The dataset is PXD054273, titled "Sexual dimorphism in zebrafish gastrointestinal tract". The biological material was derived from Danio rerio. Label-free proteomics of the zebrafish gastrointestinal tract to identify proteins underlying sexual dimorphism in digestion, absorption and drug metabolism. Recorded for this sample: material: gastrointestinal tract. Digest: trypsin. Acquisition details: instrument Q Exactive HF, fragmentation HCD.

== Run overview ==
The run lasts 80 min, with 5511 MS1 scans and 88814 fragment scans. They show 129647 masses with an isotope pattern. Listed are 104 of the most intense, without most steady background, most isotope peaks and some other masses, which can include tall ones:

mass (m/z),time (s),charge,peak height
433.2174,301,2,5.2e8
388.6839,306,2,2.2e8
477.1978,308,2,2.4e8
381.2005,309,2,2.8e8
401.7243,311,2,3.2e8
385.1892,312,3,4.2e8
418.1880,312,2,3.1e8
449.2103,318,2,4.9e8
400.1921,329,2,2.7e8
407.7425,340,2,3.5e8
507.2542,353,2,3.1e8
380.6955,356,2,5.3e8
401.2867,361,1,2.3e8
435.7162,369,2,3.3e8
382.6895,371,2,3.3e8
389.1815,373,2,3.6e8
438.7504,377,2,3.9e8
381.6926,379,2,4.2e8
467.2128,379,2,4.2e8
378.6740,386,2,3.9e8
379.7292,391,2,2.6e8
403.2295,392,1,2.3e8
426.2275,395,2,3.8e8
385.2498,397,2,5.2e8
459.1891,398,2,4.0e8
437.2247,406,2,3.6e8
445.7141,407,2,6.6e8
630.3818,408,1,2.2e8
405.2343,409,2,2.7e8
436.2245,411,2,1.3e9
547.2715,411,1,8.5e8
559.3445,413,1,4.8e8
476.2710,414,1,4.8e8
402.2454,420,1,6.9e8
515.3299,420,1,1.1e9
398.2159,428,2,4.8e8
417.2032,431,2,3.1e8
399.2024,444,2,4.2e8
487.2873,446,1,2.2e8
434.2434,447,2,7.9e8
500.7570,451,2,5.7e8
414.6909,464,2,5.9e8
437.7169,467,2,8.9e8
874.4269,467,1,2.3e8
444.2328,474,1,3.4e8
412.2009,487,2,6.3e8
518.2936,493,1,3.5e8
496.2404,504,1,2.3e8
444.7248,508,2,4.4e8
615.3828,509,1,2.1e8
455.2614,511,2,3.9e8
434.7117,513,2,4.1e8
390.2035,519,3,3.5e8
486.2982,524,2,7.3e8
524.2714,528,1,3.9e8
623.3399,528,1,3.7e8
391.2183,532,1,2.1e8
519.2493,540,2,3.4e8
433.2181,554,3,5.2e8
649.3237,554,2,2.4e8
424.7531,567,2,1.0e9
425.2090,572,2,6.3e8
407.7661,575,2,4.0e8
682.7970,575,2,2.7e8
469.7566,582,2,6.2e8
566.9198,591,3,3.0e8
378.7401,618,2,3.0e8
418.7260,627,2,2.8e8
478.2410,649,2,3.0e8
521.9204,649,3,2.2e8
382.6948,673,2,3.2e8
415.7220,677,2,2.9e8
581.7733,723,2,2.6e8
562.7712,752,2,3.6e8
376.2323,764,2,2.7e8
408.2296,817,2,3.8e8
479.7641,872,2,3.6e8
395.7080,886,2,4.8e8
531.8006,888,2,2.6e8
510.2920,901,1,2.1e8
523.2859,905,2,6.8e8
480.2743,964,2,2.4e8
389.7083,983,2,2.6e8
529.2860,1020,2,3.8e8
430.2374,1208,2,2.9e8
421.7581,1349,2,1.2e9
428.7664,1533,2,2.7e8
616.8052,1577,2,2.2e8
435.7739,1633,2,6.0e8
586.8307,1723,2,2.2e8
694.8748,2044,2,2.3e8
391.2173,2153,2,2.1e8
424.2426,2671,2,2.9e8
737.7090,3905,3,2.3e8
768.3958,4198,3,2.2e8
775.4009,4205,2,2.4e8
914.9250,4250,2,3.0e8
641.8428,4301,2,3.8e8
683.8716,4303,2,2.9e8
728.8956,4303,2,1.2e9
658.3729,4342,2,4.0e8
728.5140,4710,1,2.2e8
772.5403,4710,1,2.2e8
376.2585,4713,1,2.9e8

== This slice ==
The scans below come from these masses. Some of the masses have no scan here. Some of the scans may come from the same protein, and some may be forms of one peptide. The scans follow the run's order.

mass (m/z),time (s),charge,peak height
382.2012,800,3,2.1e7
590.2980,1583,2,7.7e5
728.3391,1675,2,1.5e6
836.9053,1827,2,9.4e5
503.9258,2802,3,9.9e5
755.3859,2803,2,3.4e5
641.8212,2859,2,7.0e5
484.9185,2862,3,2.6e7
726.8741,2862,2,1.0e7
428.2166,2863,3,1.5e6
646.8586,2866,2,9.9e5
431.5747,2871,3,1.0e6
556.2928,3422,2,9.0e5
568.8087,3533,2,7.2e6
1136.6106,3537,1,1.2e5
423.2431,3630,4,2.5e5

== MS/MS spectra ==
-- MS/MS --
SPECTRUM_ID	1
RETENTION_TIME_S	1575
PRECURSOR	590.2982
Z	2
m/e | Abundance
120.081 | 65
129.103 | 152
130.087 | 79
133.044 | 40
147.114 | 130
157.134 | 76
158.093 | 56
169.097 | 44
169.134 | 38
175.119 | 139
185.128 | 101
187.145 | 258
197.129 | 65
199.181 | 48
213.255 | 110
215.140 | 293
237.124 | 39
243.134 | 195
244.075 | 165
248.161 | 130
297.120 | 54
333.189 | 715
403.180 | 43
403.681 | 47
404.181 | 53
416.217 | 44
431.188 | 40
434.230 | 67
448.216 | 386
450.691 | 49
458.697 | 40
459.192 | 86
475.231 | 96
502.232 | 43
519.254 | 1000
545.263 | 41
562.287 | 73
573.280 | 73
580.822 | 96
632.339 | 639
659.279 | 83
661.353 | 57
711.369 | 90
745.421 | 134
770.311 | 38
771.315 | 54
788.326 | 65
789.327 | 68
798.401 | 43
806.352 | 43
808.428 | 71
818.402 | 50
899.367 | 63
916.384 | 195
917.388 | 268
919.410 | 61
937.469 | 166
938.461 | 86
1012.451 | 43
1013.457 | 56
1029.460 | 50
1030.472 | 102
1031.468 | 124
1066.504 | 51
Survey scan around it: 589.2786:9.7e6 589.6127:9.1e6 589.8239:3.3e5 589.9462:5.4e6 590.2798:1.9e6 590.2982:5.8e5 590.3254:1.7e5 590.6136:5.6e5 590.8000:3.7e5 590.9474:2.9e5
Shortlist: {"LEEFVQAESK": 0.99}
Source protein: 2-aminomuconic semialdehyde dehydrogenase (aldh8a1, Q66I21)
Peak labels:
* 147.11 = y(1)
* 434.23 = y(4)
* 562.29 = y(5)
* 661.35 = y(6)
* 808.43 = y(7)
* 937.47 = y(8)
* 1066.50 = y(9)
* 243.13 = b(2)
* 519.25 = b(4)
* 129.10 = y(1)-H2O
* 130.09 = y(1)-NH3
* 416.22 = y(4)-H2O
* 545.26 = y(5)-NH3
* 215.14 = a(2)
* 120.08 = Imm-F

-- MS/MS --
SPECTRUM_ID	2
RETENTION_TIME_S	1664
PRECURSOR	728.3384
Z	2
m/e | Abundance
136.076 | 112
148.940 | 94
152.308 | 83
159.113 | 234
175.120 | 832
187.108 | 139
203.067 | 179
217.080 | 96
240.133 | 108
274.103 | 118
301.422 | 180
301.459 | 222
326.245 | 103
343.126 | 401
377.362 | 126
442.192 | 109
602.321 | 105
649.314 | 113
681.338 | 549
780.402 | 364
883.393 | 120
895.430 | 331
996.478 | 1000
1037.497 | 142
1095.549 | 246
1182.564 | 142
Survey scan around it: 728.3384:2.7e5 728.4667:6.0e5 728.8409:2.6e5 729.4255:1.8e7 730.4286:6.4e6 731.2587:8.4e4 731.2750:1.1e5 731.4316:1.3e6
Shortlist: {"SDASVTDVGNAYTR": 0.99}
Source protein: Beta-hexosaminidase (hexb, A2BHD8)
Peak labels:
* 175.12 = y(1)
* 681.34 = y(6)
* 780.40 = y(7)
* 895.43 = y(8)
* 996.48 = y(9)
* 1095.55 = y(10)
* 203.07 = b(2)
* 274.10 = b(3)
* 343.13 = b(4)-H2O
* 442.19 = b(5)-H2O
* 159.11 = internal-SV-CO
* 187.11 = internal-SV
* 217.08 = internal-TD
* 136.08 = Imm-Y

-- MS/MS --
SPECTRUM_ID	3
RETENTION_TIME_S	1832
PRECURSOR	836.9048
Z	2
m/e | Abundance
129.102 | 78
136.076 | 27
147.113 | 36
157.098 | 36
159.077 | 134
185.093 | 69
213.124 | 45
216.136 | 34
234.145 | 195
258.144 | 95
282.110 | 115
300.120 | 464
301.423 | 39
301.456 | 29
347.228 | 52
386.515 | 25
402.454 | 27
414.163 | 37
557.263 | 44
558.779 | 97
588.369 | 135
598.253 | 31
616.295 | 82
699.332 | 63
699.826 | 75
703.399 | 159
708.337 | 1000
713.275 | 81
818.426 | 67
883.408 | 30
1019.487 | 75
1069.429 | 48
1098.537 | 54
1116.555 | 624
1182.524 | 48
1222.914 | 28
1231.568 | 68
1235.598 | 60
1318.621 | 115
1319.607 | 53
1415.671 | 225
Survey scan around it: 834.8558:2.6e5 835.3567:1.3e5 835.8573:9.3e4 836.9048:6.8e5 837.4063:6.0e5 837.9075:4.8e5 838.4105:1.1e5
Shortlist: {"TGVPSDPSNDN[Deamidated]GALISK": 0.99}
Source protein: 2-aminomuconic semialdehyde dehydrogenase (aldh8a1, Q66I21)
Peak labels:
* 147.11 = y(1)
* 234.15 = y(2)
* 347.23 = y(3)
* 588.37 = y(6)
* 703.40 = y(7)
* 818.43 = y(8)
* 1019.49 = y(10)
* 1116.56 = y(11)
* 558.78 = y(11)(2+)
* 1231.57 = y(12)
* 616.30 = y(12)(2+)
* 1318.62 = y(13)
* 1415.67 = y(14)
* 708.34 = y(14)(2+)
* 159.08 = b(2)
* 258.14 = b(3)
* 557.26 = b(6)
* 129.10 = y(1)-H2O
* 216.14 = y(2)-H2O
* 1098.54 = y(11)-H2O
* 699.33 = y(14)-H2O(2+)
* 699.83 = y(14)-NH3(2+)
* 157.10 = internal-GV
* 185.09 = internal-PS
* 282.11 = internal-PSD-H2O
* 300.12 = internal-PSD
* 414.16 = internal-DPSN

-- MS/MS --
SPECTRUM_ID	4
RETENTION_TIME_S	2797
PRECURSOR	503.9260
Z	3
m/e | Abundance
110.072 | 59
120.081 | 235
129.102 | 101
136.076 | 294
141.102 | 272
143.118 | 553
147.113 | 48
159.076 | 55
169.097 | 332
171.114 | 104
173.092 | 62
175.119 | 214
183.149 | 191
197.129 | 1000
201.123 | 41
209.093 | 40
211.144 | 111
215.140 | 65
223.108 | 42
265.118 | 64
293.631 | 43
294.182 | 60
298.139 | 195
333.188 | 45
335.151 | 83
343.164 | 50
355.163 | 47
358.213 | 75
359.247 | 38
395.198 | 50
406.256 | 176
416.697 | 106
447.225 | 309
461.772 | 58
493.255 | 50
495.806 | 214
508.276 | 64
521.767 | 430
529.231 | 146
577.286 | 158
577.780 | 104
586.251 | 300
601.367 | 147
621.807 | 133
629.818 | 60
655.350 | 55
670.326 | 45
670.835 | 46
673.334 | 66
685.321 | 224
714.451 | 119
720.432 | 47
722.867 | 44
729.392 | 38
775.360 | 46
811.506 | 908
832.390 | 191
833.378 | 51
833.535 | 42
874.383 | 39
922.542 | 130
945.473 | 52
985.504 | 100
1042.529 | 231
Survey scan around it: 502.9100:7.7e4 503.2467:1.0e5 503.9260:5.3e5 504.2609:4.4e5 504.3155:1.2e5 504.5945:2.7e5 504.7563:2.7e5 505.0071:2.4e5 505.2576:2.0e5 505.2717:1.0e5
Shortlist: {"GIPAEPLFVGH[Carbamidomethyl]C[Carbamidomethyl]R": 0.90}
Source protein: Beta-hexosaminidase (hexb, A2BHD8)
Peak labels:
* 175.12 = y(1)
* 335.15 = y(2)
* 529.23 = y(3)
* 265.12 = y(3)(2+)
* 586.25 = y(4)
* 293.63 = y(4)(2+)
* 685.32 = y(5)
* 343.16 = y(5)(2+)
* 832.39 = y(6)
* 416.70 = y(6)(2+)
* 945.47 = y(7)
* 1042.53 = y(8)
* 521.77 = y(8)(2+)
* 621.81 = y(10)(2+)
* 447.23 = y(11)(3+)
* 171.11 = b(2)
* 577.29 = y(9)-H2O(2+)
* 577.78 = y(9)-NH3(2+)
* 143.12 = a(2)
* 298.14 = internal-PAE
* 358.21 = internal-PLF
* 508.28 = internal-PAEPL
* 655.35 = internal-PAEPLF
* 110.07 = Imm-H
* 120.08 = Imm-F

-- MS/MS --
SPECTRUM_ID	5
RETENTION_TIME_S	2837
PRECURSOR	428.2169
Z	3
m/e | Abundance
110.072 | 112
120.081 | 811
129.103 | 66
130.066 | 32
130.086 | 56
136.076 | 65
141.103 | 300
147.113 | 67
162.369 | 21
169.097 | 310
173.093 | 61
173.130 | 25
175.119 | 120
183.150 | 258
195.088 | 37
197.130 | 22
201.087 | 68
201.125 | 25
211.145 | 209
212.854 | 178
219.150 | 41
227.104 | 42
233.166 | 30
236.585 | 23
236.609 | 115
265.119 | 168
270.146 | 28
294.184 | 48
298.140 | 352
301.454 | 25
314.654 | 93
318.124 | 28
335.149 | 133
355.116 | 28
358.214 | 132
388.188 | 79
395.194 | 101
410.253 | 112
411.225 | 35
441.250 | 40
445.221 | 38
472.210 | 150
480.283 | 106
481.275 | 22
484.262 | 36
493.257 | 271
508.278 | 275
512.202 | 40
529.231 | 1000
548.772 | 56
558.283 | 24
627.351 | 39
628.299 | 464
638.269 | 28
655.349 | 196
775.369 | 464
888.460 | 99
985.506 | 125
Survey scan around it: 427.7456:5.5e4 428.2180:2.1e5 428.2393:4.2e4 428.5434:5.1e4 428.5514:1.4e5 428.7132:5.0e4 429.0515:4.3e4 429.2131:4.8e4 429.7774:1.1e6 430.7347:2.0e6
Shortlist: {"PAEPLFVGHC[Carbamidomethyl]R": 0.99}
Source protein: Beta-hexosaminidase (hexb, A2BHD8)
Peak labels:
* 175.12 = y(1)
* 335.15 = y(2)
* 472.21 = y(3)
* 236.61 = y(3)(2+)
* 529.23 = y(4)
* 265.12 = y(4)(2+)
* 628.30 = y(5)
* 314.65 = y(5)(2+)
* 775.37 = y(6)
* 388.19 = y(6)(2+)
* 888.46 = y(7)
* 985.51 = y(8)
* 493.26 = y(8)(2+)
* 169.10 = b(2)
* 298.14 = b(3)
* 395.19 = b(4)
* 508.28 = b(5)
* 655.35 = b(6)
* 318.12 = y(2)-NH3
* 512.20 = y(4)-NH3
* 548.77 = y(9)-H2O(2+)
* 141.10 = a(2)
* 270.15 = a(3)
* 480.28 = a(5)
* 627.35 = a(6)
* 173.09 = internal-AE-CO
* 183.15 = internal-PL-CO
* 195.09 = internal-GH
* 201.09 = internal-AE
* 211.15 = internal-PL
* 227.10 = internal-EP
* 358.21 = internal-PLF
* 411.23 = internal-AEPL
* 110.07 = Imm-H
* 120.08 = Imm-F

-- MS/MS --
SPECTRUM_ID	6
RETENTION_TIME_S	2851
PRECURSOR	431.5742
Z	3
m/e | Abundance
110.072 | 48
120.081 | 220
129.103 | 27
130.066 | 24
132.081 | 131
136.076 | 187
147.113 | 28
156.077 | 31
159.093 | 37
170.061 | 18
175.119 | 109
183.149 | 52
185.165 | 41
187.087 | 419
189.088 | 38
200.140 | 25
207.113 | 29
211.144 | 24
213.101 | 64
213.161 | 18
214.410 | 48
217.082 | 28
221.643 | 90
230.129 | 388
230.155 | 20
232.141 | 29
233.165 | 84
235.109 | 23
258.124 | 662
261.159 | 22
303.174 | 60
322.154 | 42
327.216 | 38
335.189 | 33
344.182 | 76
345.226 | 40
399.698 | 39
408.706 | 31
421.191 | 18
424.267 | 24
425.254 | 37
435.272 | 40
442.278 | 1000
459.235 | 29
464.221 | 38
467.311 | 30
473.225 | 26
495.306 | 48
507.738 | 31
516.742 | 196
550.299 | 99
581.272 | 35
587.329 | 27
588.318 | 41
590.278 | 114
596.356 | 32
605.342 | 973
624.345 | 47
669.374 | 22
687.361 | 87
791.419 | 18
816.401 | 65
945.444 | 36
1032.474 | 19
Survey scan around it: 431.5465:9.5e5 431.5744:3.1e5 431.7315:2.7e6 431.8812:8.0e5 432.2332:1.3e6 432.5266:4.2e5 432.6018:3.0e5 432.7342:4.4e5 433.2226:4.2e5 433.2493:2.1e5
Shortlist: {"RGIPAEPLFVGH": 0.70}
Source protein: Beta-hexosaminidase (hexb, A2BHD8), if the peptide is right
Peak labels:
* 156.08 = y(1)
* 213.10 = y(2)
* 459.24 = y(4)
* 669.37 = y(6)
* 335.19 = y(6)(2+)
* 327.22 = b(3)
* 424.27 = b(4)
* 495.31 = b(5)
* 624.35 = b(6)
* 467.31 = a(5)
* 596.36 = a(6)
* 110.07 = Imm-H
* 120.08 = Imm-F

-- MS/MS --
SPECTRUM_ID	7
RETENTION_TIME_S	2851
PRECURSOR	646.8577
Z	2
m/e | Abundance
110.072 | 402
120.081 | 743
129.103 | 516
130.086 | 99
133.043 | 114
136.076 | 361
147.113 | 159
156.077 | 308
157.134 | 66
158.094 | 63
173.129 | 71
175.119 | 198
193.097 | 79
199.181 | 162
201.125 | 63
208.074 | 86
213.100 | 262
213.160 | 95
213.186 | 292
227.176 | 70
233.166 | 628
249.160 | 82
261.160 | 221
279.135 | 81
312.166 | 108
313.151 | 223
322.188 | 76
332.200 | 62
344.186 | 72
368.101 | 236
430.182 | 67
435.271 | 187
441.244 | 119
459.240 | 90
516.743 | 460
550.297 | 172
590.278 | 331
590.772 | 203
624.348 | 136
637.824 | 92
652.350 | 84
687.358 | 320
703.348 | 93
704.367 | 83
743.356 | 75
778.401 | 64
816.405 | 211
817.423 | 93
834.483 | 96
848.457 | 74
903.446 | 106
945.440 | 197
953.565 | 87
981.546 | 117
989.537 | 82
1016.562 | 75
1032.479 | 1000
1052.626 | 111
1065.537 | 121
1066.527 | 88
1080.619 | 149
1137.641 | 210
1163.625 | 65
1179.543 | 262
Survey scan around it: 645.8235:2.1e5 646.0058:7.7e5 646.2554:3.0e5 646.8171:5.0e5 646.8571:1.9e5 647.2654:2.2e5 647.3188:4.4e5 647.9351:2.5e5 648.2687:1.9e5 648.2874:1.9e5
Shortlist: {"RGIPAEPLFVGH": 0.60}
Source protein: Beta-hexosaminidase (hexb, A2BHD8), if the peptide is right
Peak labels:
* 156.08 = y(1)
* 213.10 = y(2)
* 312.17 = y(3)
* 459.24 = y(4)
* 624.35 = b(6)
* 834.48 = b(8)
* 981.55 = b(9)
* 1080.62 = b(10)
* 1137.64 = b(11)
* 704.37 = b(7)-NH3
* 1052.63 = a(10)
* 110.07 = Imm-H
* 120.08 = Imm-F

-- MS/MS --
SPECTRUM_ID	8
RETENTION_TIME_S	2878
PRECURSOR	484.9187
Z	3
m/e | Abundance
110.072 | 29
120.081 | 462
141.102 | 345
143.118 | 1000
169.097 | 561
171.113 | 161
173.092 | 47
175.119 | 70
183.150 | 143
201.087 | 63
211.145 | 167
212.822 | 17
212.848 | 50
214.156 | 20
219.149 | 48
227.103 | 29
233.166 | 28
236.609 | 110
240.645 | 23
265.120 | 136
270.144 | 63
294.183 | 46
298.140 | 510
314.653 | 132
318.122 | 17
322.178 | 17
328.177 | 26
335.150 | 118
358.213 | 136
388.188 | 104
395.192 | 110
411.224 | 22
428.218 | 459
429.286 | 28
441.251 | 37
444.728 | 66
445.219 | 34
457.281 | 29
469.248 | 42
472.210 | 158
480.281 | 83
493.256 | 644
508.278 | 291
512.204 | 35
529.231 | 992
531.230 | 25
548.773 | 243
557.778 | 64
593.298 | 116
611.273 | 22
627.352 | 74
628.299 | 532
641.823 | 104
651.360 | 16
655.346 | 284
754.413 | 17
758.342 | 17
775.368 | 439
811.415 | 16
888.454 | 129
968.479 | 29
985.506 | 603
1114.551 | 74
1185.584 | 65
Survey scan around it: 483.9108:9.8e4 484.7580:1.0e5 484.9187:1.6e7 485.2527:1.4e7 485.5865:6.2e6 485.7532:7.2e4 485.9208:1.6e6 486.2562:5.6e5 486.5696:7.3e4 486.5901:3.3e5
Relative to scan 4, the neutral mass is about 57.02 Da lighter. Recurring here: that scan's b(2), y(1) and y(2). Shifted by that mass, divided by the ion's charge: scan 4's y(3) to 472.21, y(3)(2+) to 236.61, y(4) to 529.23, y(4)(2+) to 265.12, y(5) to 628.30.
Shortlist: {"GIPAEPLFVGHC[Carbamidomethyl]R": 0.99}
Source protein: Beta-hexosaminidase (hexb, A2BHD8)
Peak labels:
* 175.12 = y(1)
* 335.15 = y(2)
* 472.21 = y(3)
* 236.61 = y(3)(2+)
* 529.23 = y(4)
* 265.12 = y(4)(2+)
* 628.30 = y(5)
* 314.65 = y(5)(2+)
* 775.37 = y(6)
* 388.19 = y(6)(2+)
* 888.45 = y(7)
* 444.73 = y(7)(2+)
* 985.51 = y(8)
* 493.26 = y(8)(2+)
* 1114.55 = y(9)
* 557.78 = y(9)(2+)
* 1185.58 = y(10)
* 593.30 = y(10)(2+)
* 641.82 = y(11)(2+)
* 428.22 = y(11)(3+)
* 171.11 = b(2)
* 318.12 = y(2)-NH3
* 512.20 = y(4)-NH3
* 611.27 = y(5)-NH3
* 758.34 = y(6)-NH3
* 968.48 = y(8)-NH3
* 548.77 = y(9)-H2O(2+)
* 143.12 = a(2)
* 141.10 = internal-PA-CO
* 169.10 = internal-PA
* 173.09 = internal-AE-CO
* 183.15 = internal-IP-CO
* 201.09 = internal-AE
* 211.15 = internal-IP
* 227.10 = internal-EP
* 298.14 = internal-PAE
* 358.21 = internal-PLF
* 395.19 = internal-PAEP
* 411.22 = internal-IPAE
* 457.28 = internal-PLFV
* 508.28 = internal-PAEPL
* 651.36 = internal-PLFVGH
* 655.35 = internal-PAEPLF
* 110.07 = Imm-H
* 120.08 = Imm-F

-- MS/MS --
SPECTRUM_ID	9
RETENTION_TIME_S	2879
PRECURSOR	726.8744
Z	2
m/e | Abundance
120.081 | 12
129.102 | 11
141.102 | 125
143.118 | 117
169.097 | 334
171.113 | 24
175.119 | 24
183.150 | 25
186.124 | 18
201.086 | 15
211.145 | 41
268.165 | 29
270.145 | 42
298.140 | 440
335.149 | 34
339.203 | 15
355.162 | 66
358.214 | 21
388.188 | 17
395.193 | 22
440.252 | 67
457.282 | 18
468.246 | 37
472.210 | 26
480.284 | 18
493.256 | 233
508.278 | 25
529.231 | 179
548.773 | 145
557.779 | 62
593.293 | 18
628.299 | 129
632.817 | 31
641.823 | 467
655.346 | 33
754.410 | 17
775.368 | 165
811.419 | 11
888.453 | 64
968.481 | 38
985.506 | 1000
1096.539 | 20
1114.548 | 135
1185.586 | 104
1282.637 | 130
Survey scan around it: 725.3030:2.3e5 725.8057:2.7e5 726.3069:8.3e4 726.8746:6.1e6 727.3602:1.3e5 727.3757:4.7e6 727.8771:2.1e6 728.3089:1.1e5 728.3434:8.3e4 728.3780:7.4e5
The same neutral mass as scan 8, at another charge and at about the same time. Recurring here: that scan's y(7), y(8), y(8)(2+), y(9), y(9)(2+), y(10), y(10)(2+) and y(11)(2+).
Shortlist: {"GIPAEPLFVGHC[Carbamidomethyl]R": 0.99}
Source protein: Beta-hexosaminidase (hexb, A2BHD8)
Peak labels:
* 175.12 = y(1)
* 335.15 = y(2)
* 472.21 = y(3)
* 529.23 = y(4)
* 628.30 = y(5)
* 775.37 = y(6)
* 388.19 = y(6)(2+)
* 888.45 = y(7)
* 985.51 = y(8)
* 493.26 = y(8)(2+)
* 1114.55 = y(9)
* 557.78 = y(9)(2+)
* 1185.59 = y(10)
* 593.29 = y(10)(2+)
* 1282.64 = y(11)
* 641.82 = y(11)(2+)
* 171.11 = b(2)
* 268.17 = b(3)
* 339.20 = b(4)
* 468.25 = b(5)
* 968.48 = y(8)-NH3
* 1096.54 = y(9)-H2O
* 548.77 = y(9)-H2O(2+)
* 632.82 = y(11)-H2O(2+)
* 143.12 = a(2)
* 440.25 = a(5)
* 141.10 = internal-PA-CO
* 169.10 = internal-PA
* 183.15 = internal-IP-CO
* 201.09 = internal-AE
* 211.15 = internal-IP
* 298.14 = internal-PAE
* 358.21 = internal-PLF
* 395.19 = internal-PAEP
* 457.28 = internal-PLFV
* 508.28 = internal-PAEPL
* 655.35 = internal-PAEPLF
* 120.08 = Imm-F

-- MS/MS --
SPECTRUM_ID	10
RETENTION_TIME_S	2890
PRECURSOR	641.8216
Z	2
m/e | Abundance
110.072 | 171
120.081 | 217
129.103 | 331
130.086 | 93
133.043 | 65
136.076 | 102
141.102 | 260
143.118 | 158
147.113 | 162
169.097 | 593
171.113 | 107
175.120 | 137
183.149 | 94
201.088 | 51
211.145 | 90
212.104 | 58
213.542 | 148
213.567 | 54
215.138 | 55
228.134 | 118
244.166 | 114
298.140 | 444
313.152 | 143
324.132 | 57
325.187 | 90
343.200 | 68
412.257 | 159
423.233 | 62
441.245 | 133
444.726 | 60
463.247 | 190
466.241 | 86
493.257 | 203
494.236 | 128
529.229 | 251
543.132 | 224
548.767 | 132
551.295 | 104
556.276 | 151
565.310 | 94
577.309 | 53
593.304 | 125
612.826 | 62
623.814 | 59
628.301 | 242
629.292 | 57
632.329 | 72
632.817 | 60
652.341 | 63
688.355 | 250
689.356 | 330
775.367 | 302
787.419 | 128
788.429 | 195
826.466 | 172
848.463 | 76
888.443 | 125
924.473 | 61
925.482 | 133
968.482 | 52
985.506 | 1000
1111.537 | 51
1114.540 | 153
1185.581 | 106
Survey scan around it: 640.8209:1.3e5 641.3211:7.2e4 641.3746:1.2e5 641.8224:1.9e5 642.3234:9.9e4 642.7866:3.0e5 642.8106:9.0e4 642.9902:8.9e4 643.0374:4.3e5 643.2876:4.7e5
The same neutral mass as scan 5, at another charge. The peaks in common include that scan's b(3), y(1), y(4), y(5), y(6), y(7), y(8) and y(8)(2+).
Shortlist: {"PAEPLFVGHC[Carbamidomethyl]R": 0.99}
Source protein: Beta-hexosaminidase (hexb, A2BHD8)
Peak labels:
* 175.12 = y(1)
* 529.23 = y(4)
* 628.30 = y(5)
* 775.37 = y(6)
* 888.44 = y(7)
* 444.73 = y(7)(2+)
* 985.51 = y(8)
* 493.26 = y(8)(2+)
* 1114.54 = y(9)
* 1185.58 = y(10)
* 593.30 = y(10)(2+)
* 169.10 = b(2)
* 298.14 = b(3)
* 968.48 = y(8)-NH3
* 548.77 = y(9)-H2O(2+)
* 141.10 = a(2)
* 632.82 = parent-H2O(2+)
* 183.15 = internal-PL-CO
* 201.09 = internal-AE
* 211.15 = internal-PL
* 110.07 = Imm-H
* 120.08 = Imm-F
* 133.04 = Imm-C(cam)

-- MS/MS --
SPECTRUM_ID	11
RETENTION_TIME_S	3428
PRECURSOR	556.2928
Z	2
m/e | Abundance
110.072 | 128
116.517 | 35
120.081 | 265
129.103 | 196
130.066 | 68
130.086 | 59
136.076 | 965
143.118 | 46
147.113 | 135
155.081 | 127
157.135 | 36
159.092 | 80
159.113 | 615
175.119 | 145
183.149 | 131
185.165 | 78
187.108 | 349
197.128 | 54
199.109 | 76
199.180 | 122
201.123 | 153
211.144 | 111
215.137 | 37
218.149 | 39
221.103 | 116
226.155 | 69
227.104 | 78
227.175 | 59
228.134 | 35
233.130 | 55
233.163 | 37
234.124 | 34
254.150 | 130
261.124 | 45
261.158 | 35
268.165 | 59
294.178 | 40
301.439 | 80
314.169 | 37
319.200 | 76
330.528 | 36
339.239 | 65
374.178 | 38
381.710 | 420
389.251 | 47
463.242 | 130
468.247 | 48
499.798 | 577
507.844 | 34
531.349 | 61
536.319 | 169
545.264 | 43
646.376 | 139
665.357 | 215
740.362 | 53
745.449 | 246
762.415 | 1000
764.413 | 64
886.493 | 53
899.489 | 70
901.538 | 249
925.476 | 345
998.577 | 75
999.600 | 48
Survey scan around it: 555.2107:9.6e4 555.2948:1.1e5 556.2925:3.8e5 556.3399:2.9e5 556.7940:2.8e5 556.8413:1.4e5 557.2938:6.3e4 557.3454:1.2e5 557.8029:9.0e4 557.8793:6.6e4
Shortlist: {"SVYPEFLTR": 0.99}
Source protein: 2-aminomuconic semialdehyde dehydrogenase (aldh8a1, Q66I21)
Peak labels:
* 175.12 = y(1)
* 389.25 = y(3)
* 536.32 = y(4)
* 665.36 = y(5)
* 762.42 = y(6)
* 381.71 = y(6)(2+)
* 925.48 = y(7)
* 463.24 = y(7)(2+)
* 187.11 = b(2)
* 159.11 = a(2)
* 197.13 = internal-LT-H2O
* 199.11 = internal-PE-CO
* 215.14 = internal-LT
* 227.10 = internal-PE
* 233.13 = internal-YP-CO
* 233.16 = internal-FL-CO
* 261.12 = internal-YP
* 261.16 = internal-FL
* 120.08 = Imm-F
* 136.08 = Imm-Y
Another precursor seems to contribute: LPGVVDVITAK/2 at m/z 556.34, with y(1) 147.11, b(2) 211.14, y(2) 218.15, b(3) 268.17, y(3) 319.20, y(5) 531.35, y(6) 646.38, y(7) 745.45, y(9) 901.54

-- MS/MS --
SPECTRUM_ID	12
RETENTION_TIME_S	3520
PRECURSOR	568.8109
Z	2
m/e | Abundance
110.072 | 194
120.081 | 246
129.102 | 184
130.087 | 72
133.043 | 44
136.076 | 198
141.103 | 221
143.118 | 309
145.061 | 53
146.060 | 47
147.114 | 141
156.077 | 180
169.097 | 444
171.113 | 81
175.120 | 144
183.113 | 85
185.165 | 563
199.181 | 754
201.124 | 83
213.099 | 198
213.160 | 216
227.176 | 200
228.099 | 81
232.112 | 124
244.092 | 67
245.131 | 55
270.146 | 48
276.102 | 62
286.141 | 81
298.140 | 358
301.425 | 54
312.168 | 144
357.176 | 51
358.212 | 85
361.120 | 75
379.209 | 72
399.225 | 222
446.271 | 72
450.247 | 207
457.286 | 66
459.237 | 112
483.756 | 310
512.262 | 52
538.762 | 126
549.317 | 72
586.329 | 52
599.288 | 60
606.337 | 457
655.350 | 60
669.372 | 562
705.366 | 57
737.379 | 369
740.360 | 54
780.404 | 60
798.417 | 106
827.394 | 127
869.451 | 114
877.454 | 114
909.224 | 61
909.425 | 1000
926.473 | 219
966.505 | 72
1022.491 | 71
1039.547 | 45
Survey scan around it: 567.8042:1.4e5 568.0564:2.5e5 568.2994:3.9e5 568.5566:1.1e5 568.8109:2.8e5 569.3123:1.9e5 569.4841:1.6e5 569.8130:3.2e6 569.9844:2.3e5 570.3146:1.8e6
Compared with scan 9, the neutral mass is about 316.13 Da lighter. Shared peaks include that scan's b(2). Moved by the same mass: that scan's y(3) to 156.08 (y(1) here), y(4) to 213.10 (y(2) here), y(5) to 312.17 (y(3) here), y(6) to 459.24 (y(4) here), y(8) to 669.37 (y(6) here).
Shortlist: {"GIPAEPLFVGH": 0.99}
Source protein: Beta-hexosaminidase (hexb, A2BHD8)
Peak labels:
* 156.08 = y(1)
* 213.10 = y(2)
* 312.17 = y(3)
* 459.24 = y(4)
* 669.37 = y(6)
* 798.42 = y(7)
* 869.45 = y(8)
* 966.51 = y(9)
* 483.76 = y(9)(2+)
* 171.11 = b(2)
* 780.40 = y(7)-H2O
* 143.12 = a(2)
* 298.14 = internal-PAE
* 358.21 = internal-PLF
* 655.35 = internal-PAEPLF
* 110.07 = Imm-H
* 120.08 = Imm-F

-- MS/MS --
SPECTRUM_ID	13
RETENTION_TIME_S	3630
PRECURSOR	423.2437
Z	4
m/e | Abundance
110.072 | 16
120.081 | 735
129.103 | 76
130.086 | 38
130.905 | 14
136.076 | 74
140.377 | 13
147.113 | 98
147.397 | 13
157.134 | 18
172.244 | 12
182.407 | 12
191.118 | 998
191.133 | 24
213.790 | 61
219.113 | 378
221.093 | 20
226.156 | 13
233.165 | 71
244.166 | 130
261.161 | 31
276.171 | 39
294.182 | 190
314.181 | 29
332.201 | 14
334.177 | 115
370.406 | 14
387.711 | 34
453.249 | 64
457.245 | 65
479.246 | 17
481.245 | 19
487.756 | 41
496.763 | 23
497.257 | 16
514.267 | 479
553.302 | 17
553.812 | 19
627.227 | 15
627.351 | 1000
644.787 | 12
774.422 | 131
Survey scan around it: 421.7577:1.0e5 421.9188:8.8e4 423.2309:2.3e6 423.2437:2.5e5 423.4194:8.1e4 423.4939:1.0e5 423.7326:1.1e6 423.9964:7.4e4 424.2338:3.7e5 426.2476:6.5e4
Shortlist: {"EKGQALLHDLILDPK": 0.90}
Source protein: Protein leg1a (leg1a, A5PF61)
Peak labels:
* 147.11 = y(1)
* 244.17 = y(2)
* 514.27 = b(5)
* 627.35 = b(6)
* 314.18 = b(6)(2+)
* 496.76 = b(9)(2+)
* 553.30 = b(10)(2+)
* 129.10 = y(1)-H2O
* 130.09 = y(1)-NH3
* 226.16 = y(2)-H2O
* 487.76 = b(9)-H2O(2+)
* 110.07 = Imm-H

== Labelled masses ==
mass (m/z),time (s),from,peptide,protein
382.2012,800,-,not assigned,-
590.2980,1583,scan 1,LEEFVQAESK,aldh8a1
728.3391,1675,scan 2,SDASVTDVGNAYTR,hexb
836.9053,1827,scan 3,TGVPSDPSNDN[Deamidated]GALISK,aldh8a1
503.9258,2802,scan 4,GIPAEPLFVGH[Carbamidomethyl]C[Carbamidomethyl]R,hexb
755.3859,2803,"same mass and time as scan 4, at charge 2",GIPAEPLFVGH[Carbamidomethyl]C[Carbamidomethyl]R,hexb
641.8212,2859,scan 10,PAEPLFVGHC[Carbamidomethyl]R,hexb
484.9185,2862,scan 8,GIPAEPLFVGHC[Carbamidomethyl]R,hexb
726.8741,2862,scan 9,GIPAEPLFVGHC[Carbamidomethyl]R,hexb
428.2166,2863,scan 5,PAEPLFVGHC[Carbamidomethyl]R,hexb
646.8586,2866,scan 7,RGIPAEPLFVGH (uncertain),"hexb, if the peptide is right"
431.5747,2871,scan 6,RGIPAEPLFVGH (uncertain),"hexb, if the peptide is right"
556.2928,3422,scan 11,SVYPEFLTR,aldh8a1
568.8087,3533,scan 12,GIPAEPLFVGH,hexb
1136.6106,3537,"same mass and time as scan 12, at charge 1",GIPAEPLFVGH,hexb
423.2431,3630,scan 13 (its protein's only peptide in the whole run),EKGQALLHDLILDPK,leg1a (rests on one peptide)

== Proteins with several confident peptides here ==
- Scans 1, 3 and 11: 3 peptides of 2-aminomuconic semialdehyde dehydrogenase (aldh8a1, Q66I21). These scans cover residues 84-93, 298-306 and 316-332 of its 487 residues.
- Scans 2, 4, 5, 8, 9, 10 and 12: 4 peptides of Beta-hexosaminidase (hexb, A2BHD8). These scans cover residues 498-511 and 523-535 of its 541 residues. Scans 6 and 7 may belong here too.